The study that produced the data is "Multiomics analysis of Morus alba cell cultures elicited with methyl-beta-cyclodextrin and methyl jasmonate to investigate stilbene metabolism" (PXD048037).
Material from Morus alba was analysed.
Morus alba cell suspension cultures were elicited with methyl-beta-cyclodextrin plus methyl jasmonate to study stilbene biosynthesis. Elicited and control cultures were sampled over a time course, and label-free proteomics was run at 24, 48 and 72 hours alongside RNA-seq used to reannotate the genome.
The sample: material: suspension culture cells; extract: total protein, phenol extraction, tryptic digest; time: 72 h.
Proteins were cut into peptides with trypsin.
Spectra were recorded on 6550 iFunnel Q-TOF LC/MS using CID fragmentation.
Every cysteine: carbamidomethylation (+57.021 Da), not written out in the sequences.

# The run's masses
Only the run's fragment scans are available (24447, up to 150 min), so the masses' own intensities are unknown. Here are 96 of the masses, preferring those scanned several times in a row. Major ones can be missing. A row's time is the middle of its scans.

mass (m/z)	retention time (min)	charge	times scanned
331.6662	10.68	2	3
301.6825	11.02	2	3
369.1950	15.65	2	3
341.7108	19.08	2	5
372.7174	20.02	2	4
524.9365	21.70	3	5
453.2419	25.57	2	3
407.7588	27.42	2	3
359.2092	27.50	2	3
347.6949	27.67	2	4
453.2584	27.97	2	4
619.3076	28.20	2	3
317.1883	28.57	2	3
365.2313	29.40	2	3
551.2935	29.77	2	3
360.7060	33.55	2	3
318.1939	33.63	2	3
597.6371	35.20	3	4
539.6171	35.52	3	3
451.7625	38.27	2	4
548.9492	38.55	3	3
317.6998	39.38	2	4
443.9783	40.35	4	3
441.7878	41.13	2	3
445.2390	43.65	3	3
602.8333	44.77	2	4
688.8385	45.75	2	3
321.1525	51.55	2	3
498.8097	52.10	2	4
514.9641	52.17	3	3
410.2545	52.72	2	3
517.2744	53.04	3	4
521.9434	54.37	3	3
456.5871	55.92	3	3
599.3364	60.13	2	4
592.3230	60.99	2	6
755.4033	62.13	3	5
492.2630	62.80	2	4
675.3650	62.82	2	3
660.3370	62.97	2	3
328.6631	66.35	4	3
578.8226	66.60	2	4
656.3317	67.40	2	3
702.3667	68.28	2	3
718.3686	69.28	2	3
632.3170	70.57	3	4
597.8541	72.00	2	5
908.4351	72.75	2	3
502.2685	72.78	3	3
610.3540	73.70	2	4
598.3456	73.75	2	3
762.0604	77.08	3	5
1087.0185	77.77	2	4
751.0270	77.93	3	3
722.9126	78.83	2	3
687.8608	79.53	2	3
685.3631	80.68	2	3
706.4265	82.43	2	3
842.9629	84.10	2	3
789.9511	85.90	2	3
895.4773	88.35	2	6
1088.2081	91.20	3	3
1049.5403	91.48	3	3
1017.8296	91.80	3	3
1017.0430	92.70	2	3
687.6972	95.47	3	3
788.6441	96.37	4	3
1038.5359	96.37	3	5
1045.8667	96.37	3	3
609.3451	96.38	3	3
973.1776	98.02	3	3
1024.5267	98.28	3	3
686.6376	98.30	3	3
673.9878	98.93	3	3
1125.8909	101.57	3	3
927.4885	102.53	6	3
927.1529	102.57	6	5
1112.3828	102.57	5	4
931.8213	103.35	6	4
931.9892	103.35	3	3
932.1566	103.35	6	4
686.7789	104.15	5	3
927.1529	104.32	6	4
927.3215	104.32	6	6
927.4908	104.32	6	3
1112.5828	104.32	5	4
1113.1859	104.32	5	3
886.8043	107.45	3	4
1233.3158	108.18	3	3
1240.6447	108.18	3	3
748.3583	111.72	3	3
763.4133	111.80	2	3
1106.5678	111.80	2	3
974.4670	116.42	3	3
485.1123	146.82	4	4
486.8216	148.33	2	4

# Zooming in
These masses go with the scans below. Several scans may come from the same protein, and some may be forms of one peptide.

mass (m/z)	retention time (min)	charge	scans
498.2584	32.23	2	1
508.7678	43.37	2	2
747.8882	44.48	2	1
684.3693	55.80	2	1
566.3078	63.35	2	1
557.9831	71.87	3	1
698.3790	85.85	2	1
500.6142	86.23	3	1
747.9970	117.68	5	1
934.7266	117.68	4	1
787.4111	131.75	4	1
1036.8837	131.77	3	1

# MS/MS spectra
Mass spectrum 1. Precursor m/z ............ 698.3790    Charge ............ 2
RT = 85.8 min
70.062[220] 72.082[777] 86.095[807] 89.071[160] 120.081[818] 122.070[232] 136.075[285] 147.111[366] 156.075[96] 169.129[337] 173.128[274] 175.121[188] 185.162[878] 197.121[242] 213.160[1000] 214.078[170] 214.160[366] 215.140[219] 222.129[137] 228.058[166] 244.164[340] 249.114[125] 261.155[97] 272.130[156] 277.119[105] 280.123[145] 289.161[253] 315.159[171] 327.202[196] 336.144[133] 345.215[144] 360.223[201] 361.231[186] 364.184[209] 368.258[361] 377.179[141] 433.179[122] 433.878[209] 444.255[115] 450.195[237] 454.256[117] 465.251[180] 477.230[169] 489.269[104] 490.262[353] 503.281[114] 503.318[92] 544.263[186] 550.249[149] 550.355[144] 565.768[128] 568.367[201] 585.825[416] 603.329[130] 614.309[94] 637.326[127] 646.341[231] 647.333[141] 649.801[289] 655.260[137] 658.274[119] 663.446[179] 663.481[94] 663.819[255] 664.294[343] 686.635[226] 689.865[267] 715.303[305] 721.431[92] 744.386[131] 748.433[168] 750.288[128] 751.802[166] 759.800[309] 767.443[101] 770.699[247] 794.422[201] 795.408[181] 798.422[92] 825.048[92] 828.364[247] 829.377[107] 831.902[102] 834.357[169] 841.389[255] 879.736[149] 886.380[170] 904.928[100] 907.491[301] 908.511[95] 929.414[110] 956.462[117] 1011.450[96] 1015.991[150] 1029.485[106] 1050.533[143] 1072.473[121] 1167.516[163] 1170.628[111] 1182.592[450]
Call: unidentified

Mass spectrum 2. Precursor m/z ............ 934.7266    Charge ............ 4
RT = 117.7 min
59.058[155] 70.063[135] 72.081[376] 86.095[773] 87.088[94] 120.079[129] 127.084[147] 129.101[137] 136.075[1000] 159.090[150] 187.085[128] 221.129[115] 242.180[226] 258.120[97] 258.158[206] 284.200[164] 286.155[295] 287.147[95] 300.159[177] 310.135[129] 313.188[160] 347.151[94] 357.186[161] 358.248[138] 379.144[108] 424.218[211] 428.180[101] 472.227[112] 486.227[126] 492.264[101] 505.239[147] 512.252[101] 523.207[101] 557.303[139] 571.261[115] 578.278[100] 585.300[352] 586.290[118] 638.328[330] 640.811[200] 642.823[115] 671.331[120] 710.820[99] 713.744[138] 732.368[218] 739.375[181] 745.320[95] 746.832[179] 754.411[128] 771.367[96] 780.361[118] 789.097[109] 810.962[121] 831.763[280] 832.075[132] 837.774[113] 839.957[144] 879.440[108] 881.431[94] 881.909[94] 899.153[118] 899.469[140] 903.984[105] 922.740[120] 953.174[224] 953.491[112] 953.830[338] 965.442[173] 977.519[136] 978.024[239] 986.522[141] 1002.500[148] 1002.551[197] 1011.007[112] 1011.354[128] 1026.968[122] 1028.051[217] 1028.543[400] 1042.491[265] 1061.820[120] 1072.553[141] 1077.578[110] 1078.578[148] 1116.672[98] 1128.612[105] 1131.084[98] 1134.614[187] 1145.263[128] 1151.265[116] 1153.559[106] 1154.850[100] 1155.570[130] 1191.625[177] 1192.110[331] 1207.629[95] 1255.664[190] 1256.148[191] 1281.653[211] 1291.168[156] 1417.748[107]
Call: VWAEVFFYLAQNNVTFEGILLKPSMVTPGAEHK [0.90]
Source protein: Fructose-bisphosphate aldolase (L484_025843, W9R2N5, Morus notabilis)
Identified fragments: 70.063: imm. P | 72.081: imm. V | 86.095: imm. L/I | 120.079: imm. F | 129.101: y1-H2O | 136.075: imm. Y | 159.090: imm. W | 258.120: internal WA | 258.158: a2 | 286.155: b2 | 313.188: internal LAQ | 357.186: b3 | 424.218: internal FYL | 486.227: b4 | 557.303: a5 | 585.300: b5 | 638.328: y6 | 732.368: b6 | 739.375: y7 | 754.411: y14++ | 810.962: y15++ | 879.440: b7 | 903.984: y17++ | 953.174: y26+++ | 977.519: y18++ | 978.024: y18++ isotope | 1028.051: y19++ | 1042.491: b8 | 1077.578: y20++ | 1134.614: y21++ | 1153.559: y11 | 1155.570: b9 | 1191.625: y22++ | 1255.664: y23++ | 1281.653: y12 | 1291.168: y24++

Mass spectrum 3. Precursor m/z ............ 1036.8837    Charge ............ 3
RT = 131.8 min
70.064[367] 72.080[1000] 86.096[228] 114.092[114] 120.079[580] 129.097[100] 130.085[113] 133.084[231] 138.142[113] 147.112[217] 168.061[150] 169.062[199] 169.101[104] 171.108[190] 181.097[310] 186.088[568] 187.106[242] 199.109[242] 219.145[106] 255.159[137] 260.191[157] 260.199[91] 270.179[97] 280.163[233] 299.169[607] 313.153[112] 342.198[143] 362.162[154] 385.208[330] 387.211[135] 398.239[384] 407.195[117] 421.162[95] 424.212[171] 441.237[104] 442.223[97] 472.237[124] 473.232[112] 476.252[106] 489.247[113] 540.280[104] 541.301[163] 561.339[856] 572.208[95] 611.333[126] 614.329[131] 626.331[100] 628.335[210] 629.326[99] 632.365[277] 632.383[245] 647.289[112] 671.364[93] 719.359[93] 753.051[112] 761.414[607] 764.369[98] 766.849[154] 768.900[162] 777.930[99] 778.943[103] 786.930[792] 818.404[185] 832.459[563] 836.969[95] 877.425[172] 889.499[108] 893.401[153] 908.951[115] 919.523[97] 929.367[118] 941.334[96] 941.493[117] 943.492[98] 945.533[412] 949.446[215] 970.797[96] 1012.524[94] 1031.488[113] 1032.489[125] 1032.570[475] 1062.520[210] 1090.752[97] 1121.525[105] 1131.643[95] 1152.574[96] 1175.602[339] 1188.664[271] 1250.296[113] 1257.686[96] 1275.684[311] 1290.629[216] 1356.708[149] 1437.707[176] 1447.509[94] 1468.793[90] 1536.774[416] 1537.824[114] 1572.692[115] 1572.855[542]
Call: GQIVSFGEMLIDFVPTVSGVSLAEAPGFLK [0.99]
Source protein: fructokinase (L484_003616, W9RP12, Morus notabilis)
Identified fragments: 70.064: imm. P | 72.080: imm. V | 86.096: imm. L/I | 120.079: imm. F | 130.085: y1-NH3 | 147.112: y1 | 169.062: b2-NH3 | 181.097: internal PT-H2O | 186.088: b2 | 187.106: internal VS | 199.109: internal PT | 260.199: y2 | 299.169: b3 | 385.208: internal PTVS | 398.239: b4 | 541.301: internal PTVSGV | 561.339: y5 | 614.329: b6-H2O | 632.383: y6 | 671.364: b7-H2O | 761.414: y7 | 777.930: y16-H2O++ | 786.930: y16++ | 818.404: b8 | 832.459: y8 | 945.533: y9 | 949.446: b9 | 1032.570: y10 | 1062.520: b10 | 1131.643: y11 | 1175.602: b11 | 1188.664: y12 | 1257.686: y13-H2O | 1275.684: y13 | 1290.629: b12 | 1437.707: b13 | 1536.774: b14 | 1572.855: y16

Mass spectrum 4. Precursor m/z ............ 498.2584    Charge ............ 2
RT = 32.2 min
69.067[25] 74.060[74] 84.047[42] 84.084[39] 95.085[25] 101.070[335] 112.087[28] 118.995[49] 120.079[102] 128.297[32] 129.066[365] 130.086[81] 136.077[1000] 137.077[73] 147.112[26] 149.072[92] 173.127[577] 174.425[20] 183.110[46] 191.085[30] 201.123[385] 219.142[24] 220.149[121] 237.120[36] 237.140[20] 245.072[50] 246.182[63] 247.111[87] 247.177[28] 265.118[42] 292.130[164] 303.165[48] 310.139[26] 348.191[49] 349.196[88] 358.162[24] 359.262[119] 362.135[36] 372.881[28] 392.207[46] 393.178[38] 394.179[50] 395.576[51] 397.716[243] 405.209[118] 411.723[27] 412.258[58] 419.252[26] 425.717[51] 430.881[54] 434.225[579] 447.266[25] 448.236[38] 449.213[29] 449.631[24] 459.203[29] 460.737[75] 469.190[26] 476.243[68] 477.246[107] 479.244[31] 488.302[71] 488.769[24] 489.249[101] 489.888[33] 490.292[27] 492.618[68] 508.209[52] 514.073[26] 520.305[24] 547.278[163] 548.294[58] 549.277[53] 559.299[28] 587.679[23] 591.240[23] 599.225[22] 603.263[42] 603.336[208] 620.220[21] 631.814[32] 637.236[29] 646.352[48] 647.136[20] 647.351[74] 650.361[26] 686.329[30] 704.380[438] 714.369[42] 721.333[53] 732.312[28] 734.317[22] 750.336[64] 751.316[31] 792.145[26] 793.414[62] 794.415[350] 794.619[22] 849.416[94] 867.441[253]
Call: GAYTDELVK [0.99]
Source protein: Fructose-bisphosphate aldolase (L484_025843, W9R2N5, Morus notabilis)
Identified fragments: 74.060: imm. T | 101.070: a2 | 129.066: b2 | 130.086: y1-NH3 | 136.077: imm. Y | 147.112: y1 | 246.182: y2 | 265.118: internal YT | 292.130: b3 | 358.162: internal DEL | 359.262: y3 | 393.178: b4 | 425.717: y7-NH3++ | 434.225: y7++ | 460.737: y8-H2O++ | 488.302: y4 | 489.249: precursor-H2O++ | 508.209: b5 | 603.336: y5 | 637.236: b6 | 704.380: y6 | 732.312: b7-H2O | 750.336: b7 | 867.441: y7

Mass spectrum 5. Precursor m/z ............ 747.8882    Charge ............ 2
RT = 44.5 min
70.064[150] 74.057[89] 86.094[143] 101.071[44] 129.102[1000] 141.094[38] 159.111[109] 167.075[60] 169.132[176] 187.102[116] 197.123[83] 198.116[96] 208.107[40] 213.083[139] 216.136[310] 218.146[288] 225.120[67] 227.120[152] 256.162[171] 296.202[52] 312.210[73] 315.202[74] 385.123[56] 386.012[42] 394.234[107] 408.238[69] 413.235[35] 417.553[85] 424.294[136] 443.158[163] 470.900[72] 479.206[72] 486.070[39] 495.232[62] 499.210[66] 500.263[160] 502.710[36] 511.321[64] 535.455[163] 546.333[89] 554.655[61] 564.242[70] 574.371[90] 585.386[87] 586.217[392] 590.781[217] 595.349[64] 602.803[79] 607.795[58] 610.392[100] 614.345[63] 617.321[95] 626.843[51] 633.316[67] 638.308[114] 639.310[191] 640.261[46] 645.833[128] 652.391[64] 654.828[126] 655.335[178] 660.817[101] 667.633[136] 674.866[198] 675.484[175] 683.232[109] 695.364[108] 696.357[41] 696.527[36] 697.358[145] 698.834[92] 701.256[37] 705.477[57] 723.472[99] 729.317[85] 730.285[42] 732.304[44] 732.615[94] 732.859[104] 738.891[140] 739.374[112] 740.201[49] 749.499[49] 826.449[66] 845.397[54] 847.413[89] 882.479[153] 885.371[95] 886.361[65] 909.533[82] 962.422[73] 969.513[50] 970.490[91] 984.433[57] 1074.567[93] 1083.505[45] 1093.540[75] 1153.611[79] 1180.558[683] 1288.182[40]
Call: no peptide assigned

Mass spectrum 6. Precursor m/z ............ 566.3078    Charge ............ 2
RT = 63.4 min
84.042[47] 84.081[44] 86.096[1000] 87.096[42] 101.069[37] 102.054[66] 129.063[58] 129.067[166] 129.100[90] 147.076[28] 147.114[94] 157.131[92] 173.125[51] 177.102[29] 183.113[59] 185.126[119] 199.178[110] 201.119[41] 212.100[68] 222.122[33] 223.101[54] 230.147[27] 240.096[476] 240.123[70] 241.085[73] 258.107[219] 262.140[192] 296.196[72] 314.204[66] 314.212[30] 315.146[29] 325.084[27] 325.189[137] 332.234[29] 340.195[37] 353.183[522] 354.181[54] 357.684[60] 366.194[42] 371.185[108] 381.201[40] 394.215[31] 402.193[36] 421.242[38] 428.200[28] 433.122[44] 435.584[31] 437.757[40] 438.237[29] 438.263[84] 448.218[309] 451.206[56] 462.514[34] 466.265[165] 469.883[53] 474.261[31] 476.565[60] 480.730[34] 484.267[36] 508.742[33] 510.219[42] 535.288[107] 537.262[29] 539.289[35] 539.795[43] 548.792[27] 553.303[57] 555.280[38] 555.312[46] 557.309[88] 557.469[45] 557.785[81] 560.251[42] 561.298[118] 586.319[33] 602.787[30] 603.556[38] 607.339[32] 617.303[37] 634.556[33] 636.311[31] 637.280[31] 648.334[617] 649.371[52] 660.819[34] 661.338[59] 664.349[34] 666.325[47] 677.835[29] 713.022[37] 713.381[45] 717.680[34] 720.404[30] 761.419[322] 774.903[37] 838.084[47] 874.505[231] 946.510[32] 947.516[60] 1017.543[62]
Call: EQILSIWDK [0.99]
Source protein: fructokinase (L484_003616, W9RP12, Morus notabilis)
Identified fragments: 84.081: imm. K-NH3 | 86.096: imm. L/I | 101.069: imm. Q | 102.054: a1 | 147.114: y1 | 240.096: b2-H2O | 241.085: b2-NH3 | 258.107: b2 | 262.140: y2 | 353.183: b3-H2O | 437.757: y7++ | 448.218: y3 | 466.265: b4-H2O | 484.267: b4 | 553.303: b5-H2O | 557.309: precursor-H2O++ | 557.785: precursor-NH3++ | 561.298: y4 | 648.334: y5 | 761.419: y6 | 874.505: y7

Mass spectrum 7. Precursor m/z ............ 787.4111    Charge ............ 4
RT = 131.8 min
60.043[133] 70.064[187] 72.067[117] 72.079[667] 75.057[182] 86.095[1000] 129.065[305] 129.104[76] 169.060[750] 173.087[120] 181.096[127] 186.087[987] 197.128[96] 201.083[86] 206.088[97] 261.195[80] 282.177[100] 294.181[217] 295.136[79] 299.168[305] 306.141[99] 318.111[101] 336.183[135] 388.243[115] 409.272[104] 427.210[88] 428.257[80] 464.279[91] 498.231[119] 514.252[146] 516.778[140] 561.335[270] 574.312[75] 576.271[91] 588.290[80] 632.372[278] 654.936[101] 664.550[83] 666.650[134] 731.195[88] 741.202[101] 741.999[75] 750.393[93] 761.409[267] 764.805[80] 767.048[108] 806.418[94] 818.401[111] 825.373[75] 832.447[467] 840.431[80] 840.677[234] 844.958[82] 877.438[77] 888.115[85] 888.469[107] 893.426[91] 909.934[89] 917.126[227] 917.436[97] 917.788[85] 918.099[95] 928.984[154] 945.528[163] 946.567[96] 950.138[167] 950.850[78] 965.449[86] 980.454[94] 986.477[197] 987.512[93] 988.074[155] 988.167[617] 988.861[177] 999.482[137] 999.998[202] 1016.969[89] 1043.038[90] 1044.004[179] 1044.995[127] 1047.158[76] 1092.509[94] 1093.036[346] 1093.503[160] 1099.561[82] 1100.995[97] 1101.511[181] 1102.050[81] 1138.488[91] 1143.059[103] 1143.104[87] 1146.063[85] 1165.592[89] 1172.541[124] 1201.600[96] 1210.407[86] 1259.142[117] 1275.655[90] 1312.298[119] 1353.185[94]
Call: GQIVSFGEMLIDFVPTVSGVSLAEAPGFLK and a potassium ion in place of a proton (+37.956 Da), position not fixed by the fragments [0.40]
Source protein: fructokinase (L484_003616, W9RP12, Morus notabilis), if the peptide is right
Identified fragments: 60.043: imm. S | 70.064: imm. P | 72.079: imm. V | 86.095: imm. L/I | 169.060: b2-NH3 | 186.087: b2 | 299.168: b3 | 318.111: internal GEM | 464.279: y4 | 516.778: y10++ | 561.335: y5 | 632.372: y6 | 761.409: y7 | 818.401: b8 | 832.447: y8 | 945.528: y9 | 986.477: y19++ | 1043.038: y20++ | 1099.561: y21++

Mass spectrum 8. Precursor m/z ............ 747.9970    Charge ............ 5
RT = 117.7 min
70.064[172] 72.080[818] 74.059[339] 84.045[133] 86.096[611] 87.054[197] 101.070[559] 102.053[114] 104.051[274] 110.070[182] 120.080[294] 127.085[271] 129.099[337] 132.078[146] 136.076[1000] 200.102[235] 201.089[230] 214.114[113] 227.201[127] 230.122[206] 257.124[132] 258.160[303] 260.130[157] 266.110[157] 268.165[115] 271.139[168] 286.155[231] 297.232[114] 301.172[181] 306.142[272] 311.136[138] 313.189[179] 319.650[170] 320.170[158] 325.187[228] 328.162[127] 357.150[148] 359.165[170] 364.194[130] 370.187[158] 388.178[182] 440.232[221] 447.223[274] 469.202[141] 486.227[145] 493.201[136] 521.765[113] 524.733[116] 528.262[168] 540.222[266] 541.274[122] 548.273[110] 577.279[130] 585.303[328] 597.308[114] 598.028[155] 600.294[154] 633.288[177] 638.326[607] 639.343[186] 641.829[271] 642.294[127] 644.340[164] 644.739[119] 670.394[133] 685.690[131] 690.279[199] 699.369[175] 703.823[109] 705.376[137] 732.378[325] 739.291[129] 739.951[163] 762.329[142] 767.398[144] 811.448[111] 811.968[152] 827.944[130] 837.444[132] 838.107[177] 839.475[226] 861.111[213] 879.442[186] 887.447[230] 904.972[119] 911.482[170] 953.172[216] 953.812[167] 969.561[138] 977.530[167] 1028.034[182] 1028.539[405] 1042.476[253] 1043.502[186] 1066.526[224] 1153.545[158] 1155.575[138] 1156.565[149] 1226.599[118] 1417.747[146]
Same neutral mass as scan 2, at another charge and at about the same time. Recurring here: scan 2's b6, b7, b9, y6, y11, y18++, y19++ and y26+++.
Call: VWAEVFFYLAQNNVTFEGILLKPSMVTPGAEHK [0.90]
Source protein: Fructose-bisphosphate aldolase (L484_025843, W9R2N5, Morus notabilis)
Identified fragments: 70.064: imm. P | 72.080: imm. V | 74.059: y1++ | 84.045: imm. E-H2O | 86.096: imm. L/I | 87.054: imm. N | 101.070: imm. Q | 104.051: imm. M | 110.070: imm. H | 120.080: imm. F | 136.076: imm. Y | 258.160: a2 | 271.139: y5++ | 286.155: b2 | 328.162: internal NNV | 357.150: internal QNN | 370.187: y7++ | 447.223: internal AEVF | 486.227: b4 | 541.274: y5 | 577.279: y11++ | 585.303: b5 | 638.326: y6 | 685.690: y19+++ | 732.378: b6 | 837.444: y23+++ | 839.475: y16++ | 861.111: y24+++ | 879.442: b7 | 953.172: y26+++ | 977.530: y18++ | 1028.034: y19++ | 1028.539: y19++ isotope | 1153.545: y11 | 1155.575: b9

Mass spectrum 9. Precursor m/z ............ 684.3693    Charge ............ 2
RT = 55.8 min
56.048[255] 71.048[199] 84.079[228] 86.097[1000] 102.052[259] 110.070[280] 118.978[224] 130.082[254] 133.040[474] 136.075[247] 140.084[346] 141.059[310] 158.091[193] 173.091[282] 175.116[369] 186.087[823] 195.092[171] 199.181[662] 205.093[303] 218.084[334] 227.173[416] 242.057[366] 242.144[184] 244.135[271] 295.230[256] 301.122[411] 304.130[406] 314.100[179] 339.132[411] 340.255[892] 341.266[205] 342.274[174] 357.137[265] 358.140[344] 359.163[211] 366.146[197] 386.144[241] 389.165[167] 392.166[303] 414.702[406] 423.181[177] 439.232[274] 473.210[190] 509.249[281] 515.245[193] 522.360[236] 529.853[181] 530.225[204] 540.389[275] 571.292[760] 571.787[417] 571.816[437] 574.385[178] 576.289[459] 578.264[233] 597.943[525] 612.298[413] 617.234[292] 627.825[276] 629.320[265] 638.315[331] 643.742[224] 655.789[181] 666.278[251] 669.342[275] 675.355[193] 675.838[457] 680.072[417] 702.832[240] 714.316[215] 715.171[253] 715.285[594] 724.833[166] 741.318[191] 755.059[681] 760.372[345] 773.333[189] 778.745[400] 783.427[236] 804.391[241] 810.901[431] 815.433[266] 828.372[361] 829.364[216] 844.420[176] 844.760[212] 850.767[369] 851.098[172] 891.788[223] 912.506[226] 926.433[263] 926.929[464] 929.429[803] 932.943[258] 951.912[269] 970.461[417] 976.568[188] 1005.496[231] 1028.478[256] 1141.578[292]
Call: LLLVTLGEHGCR [0.90]
Source protein: fructokinase (L484_003616, W9RP12, Morus notabilis)
Identified fragments: 86.097: imm. L/I | 110.070: imm. H | 133.040: imm. C(cam) | 158.091: y1-NH3 | 175.116: y1 | 199.181: a2 | 227.173: b2 | 340.255: b3 | 358.140: y6++ | 392.166: y3 | 522.360: b5-H2O | 571.292: y10++ | 627.825: y11++ | 675.355: precursor-H2O++ | 715.285: y6 | 828.372: y7 | 929.429: y8 | 976.568: b9 | 1028.478: y9 | 1141.578: y10

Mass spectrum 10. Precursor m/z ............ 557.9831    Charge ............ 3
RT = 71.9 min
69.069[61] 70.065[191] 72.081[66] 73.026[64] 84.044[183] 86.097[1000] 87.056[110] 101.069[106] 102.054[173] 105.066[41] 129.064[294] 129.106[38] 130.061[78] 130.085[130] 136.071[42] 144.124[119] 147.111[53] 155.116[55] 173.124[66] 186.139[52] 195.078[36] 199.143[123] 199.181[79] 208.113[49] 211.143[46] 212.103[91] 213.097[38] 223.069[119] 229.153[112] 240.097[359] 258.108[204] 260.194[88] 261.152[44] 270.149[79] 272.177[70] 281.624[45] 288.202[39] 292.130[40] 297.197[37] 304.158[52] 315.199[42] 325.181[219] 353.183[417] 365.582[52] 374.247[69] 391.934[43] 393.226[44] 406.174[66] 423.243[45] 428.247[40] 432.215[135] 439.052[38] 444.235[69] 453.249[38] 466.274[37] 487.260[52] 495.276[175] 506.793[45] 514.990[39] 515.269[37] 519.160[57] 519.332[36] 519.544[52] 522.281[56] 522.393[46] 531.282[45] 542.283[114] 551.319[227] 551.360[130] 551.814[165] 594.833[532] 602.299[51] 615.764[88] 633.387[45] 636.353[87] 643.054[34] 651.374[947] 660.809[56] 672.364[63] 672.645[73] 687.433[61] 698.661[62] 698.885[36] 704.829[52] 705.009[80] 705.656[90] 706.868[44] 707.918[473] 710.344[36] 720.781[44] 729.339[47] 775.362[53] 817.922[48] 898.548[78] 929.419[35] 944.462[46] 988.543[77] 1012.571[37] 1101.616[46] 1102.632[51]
Compared with scan 6, the neutral mass is about 540.33 Da heavier. Shared peaks include that scan's b2 and y1. Moved by the same mass, divided by the ion's charge: scan 6's y3 to 988.543 (y8 here), y4 to 1101.616 (y9 here), y7++ to 707.918 (y12++ here).
Call: EQILSIWDKAEVIK [0.99]
Source protein: fructokinase (L484_003616, W9RP12, Morus notabilis)
Identified fragments: 72.081: imm. V | 84.044: imm. E-H2O | 86.097: imm. L/I | 101.069: imm. Q | 102.054: a1 | 130.085: y1-NH3 | 147.111: y1 | 240.097: b2-H2O | 258.108: b2 | 260.194: y2 | 353.183: b3-H2O | 393.226: y7-NH3++ | 428.247: internal KAEV | 466.274: b4-H2O | 551.319: y9++ | 594.833: y10++ | 651.374: y11++ | 687.433: y6 | 706.868: b12++ | 707.918: y12++ | 988.543: y8 | 1101.616: y9

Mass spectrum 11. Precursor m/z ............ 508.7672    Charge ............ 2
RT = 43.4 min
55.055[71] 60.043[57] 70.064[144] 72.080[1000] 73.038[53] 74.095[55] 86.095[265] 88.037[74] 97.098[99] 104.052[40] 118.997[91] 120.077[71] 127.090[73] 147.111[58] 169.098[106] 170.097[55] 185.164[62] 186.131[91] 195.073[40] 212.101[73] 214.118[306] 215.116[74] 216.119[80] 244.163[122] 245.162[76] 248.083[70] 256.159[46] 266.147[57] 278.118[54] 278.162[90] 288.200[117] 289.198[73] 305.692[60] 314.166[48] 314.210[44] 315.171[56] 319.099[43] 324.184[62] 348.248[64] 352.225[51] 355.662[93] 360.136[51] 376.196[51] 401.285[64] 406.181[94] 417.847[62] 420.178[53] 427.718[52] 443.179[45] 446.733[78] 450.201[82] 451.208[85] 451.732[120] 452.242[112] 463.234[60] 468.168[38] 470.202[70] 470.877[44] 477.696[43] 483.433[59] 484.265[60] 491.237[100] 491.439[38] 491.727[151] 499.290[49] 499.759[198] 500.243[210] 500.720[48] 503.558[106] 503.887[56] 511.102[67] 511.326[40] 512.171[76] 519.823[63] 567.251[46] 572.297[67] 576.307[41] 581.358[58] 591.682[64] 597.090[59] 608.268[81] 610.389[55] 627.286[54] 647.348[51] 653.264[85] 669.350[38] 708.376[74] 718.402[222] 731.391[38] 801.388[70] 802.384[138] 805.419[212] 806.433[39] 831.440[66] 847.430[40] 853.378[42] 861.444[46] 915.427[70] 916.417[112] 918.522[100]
Call: NPSADMLLR [0.98]
Source protein: a variant or close relative of fructokinase (L484_003616, W9RP12, Morus notabilis)
Identified fragments: 70.064: imm. P | 86.095: imm. L/I | 88.037: imm. D | 104.052: imm. M | 195.073: b2-NH3 | 212.101: b2 | 288.200: y2 | 315.171: y5-H2O++ | 324.184: y5++ | 401.285: y3 | 451.732: y8++ | 468.168: b5-NH3 | 499.759: precursor-H2O++ | 500.243: precursor-NH3++ | 647.348: y5 | 718.402: y6 | 805.419: y7

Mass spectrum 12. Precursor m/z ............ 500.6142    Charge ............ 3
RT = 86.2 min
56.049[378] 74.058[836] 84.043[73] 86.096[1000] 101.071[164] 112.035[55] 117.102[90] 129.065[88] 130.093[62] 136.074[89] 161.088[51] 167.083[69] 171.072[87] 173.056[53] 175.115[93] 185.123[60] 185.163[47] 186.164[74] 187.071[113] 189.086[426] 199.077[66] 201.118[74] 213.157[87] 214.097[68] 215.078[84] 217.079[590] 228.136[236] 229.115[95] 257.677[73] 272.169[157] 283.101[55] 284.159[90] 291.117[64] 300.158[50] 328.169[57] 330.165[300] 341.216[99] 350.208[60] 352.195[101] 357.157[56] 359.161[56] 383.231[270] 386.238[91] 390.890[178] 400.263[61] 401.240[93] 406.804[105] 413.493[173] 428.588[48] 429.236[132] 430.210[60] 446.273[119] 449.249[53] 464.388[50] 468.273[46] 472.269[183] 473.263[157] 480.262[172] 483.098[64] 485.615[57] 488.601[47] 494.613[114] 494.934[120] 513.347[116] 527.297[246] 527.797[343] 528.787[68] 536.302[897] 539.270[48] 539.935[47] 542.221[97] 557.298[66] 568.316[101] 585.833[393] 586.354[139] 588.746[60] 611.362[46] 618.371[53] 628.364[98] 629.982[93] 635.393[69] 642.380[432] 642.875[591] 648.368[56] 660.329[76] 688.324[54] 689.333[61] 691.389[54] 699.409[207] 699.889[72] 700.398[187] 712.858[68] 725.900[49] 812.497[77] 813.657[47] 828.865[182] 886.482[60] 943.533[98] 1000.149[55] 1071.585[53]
Call: TDLVQMLADLKPR [0.99]
Source protein: non-reducing end alpha-L-arabinofuranosidase (L484_027934, W9SI03, Morus notabilis)
Identified fragments: 74.058: a1 | 84.043: imm. Q-NH3 | 86.096: imm. L/I | 101.071: imm. Q | 175.115: y1 | 185.163: internal LV-CO | 187.071: internal AD | 189.086: a2 | 213.157: internal LV | 217.079: b2 | 229.115: internal DL | 272.169: y2 | 330.165: b3 | 341.216: internal LVQ | 350.208: y6++ | 383.231: y3-NH3 | 390.890: y10+++ | 400.263: y3 | 401.240: a4 | 428.588: y11+++ | 429.236: b4 | 472.269: y8++ | 494.613: precursor-H2O+++ | 494.934: precursor-NH3+++ | 513.347: y4 | 527.297: y9-H2O++ | 527.797: y9-NH3++ | 536.302: y9++ | 539.270: b5-H2O | 557.298: b5 | 585.833: y10++ | 628.364: y5 | 642.380: y11++ | 660.329: a6 | 688.324: b6 | 699.409: y6 | 699.889: y12++ | 812.497: y7 | 943.533: y8 | 1071.585: y9

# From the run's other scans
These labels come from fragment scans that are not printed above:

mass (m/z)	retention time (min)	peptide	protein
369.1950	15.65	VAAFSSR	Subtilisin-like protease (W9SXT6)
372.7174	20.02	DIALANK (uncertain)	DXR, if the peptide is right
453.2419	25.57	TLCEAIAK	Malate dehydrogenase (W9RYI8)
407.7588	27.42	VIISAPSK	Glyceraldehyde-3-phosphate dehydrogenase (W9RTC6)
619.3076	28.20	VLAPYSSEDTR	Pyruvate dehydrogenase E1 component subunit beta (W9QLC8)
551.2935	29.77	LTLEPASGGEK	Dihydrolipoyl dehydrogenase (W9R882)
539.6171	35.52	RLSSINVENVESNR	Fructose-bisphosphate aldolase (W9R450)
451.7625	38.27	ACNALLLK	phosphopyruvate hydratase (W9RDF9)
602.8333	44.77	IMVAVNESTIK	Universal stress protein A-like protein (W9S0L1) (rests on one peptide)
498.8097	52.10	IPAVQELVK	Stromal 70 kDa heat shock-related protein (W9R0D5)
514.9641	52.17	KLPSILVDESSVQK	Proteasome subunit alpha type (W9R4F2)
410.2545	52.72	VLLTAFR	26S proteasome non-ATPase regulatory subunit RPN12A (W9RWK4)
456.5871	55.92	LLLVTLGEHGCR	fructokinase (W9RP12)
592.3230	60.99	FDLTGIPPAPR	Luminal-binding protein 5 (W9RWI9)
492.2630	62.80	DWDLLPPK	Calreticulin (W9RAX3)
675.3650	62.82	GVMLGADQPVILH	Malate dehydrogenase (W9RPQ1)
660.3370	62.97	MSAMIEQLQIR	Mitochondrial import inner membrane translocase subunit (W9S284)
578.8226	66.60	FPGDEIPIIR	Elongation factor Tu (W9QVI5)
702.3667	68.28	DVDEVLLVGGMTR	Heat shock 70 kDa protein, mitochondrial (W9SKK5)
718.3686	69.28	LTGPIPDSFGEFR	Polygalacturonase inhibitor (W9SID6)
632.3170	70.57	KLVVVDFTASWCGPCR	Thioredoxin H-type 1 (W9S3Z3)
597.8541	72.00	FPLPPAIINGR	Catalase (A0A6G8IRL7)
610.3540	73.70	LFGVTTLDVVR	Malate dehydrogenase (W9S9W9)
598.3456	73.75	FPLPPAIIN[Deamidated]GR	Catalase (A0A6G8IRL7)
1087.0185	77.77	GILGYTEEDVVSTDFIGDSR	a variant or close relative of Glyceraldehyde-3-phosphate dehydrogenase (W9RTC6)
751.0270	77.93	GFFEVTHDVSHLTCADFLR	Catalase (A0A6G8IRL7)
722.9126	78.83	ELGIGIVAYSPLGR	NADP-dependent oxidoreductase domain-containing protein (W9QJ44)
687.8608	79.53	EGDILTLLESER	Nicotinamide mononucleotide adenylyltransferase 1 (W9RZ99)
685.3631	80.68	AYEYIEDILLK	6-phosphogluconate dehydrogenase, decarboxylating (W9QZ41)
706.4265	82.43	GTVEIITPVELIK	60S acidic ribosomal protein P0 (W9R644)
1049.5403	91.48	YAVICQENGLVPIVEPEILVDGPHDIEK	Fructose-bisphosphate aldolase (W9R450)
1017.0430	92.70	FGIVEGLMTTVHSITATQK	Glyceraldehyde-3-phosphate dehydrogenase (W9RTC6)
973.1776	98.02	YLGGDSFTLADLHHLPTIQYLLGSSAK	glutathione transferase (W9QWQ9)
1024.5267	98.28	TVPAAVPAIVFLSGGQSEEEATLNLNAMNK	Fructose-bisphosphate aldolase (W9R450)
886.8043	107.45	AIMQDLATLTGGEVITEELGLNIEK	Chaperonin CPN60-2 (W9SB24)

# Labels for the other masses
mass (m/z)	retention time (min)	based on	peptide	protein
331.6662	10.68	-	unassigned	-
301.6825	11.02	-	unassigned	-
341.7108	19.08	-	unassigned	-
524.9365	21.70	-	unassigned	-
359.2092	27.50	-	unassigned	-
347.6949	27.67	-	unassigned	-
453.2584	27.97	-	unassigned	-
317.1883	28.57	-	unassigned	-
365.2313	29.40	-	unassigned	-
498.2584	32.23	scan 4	GAYTDELVK	Fructose-bisphosphate aldolase (W9R2N5)
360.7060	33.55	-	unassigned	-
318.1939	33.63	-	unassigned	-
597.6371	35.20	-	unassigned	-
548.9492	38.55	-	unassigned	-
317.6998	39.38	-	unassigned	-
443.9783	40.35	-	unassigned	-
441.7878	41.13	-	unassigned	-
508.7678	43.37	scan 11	NPSADMLLR	a variant or close relative of fructokinase (W9RP12)
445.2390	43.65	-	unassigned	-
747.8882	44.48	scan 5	unassigned	-
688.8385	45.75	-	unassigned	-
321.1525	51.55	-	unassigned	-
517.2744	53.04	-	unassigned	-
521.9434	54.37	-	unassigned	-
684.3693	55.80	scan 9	LLLVTLGEHGCR	fructokinase (W9RP12)
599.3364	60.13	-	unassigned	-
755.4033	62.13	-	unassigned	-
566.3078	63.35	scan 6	EQILSIWDK	fructokinase (W9RP12)
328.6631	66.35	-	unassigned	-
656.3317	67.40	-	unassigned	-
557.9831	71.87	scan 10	EQILSIWDKAEVIK	fructokinase (W9RP12)
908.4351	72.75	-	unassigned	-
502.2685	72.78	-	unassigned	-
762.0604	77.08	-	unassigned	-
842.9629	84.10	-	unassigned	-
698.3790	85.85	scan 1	unassigned	-
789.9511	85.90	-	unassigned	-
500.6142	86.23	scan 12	TDLVQMLADLKPR	non-reducing end alpha-L-arabinofuranosidase (W9SI03)
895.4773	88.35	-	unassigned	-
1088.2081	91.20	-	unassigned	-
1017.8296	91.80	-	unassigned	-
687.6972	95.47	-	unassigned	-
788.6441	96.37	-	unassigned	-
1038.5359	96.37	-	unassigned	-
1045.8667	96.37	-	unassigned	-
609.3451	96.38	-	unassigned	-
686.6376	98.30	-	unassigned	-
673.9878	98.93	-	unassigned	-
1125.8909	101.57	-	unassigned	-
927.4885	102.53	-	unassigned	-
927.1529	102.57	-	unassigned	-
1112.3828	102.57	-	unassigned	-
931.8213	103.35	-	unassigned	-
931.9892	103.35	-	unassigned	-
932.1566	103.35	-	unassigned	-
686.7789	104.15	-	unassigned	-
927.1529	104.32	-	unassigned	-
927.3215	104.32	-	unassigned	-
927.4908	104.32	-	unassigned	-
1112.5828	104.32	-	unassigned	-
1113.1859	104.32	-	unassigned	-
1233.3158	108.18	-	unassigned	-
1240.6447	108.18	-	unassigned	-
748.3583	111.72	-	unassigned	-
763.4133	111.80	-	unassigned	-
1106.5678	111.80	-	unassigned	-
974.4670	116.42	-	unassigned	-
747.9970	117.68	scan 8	VWAEVFFYLAQNNVTFEGILLKPSMVTPGAEHK	Fructose-bisphosphate aldolase (W9R2N5)
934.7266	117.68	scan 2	VWAEVFFYLAQNNVTFEGILLKPSMVTPGAEHK	Fructose-bisphosphate aldolase (W9R2N5)
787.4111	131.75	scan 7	GQIVSFGEMLIDFVPTVSGVSLAEAPGFLK + a potassium ion in place of a proton (+37.956 Da) (site open) (only a guess)	fructokinase (W9RP12), if the peptide is right
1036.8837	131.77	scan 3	GQIVSFGEMLIDFVPTVSGVSLAEAPGFLK	fructokinase (W9RP12)
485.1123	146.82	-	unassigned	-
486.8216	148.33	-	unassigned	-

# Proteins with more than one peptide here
- Scans 2, 4 and 8: 2 peptides of Fructose-bisphosphate aldolase (L484_025843, W9R2N5, Morus notabilis). These scans cover residues 41-49 and 238-270 of its 390 residues.
- Scans 3, 6, 9, 10 and 11: 5 peptides of fructokinase (L484_003616, W9RP12, Morus notabilis) or of its close relatives. Scan 7 may belong here too.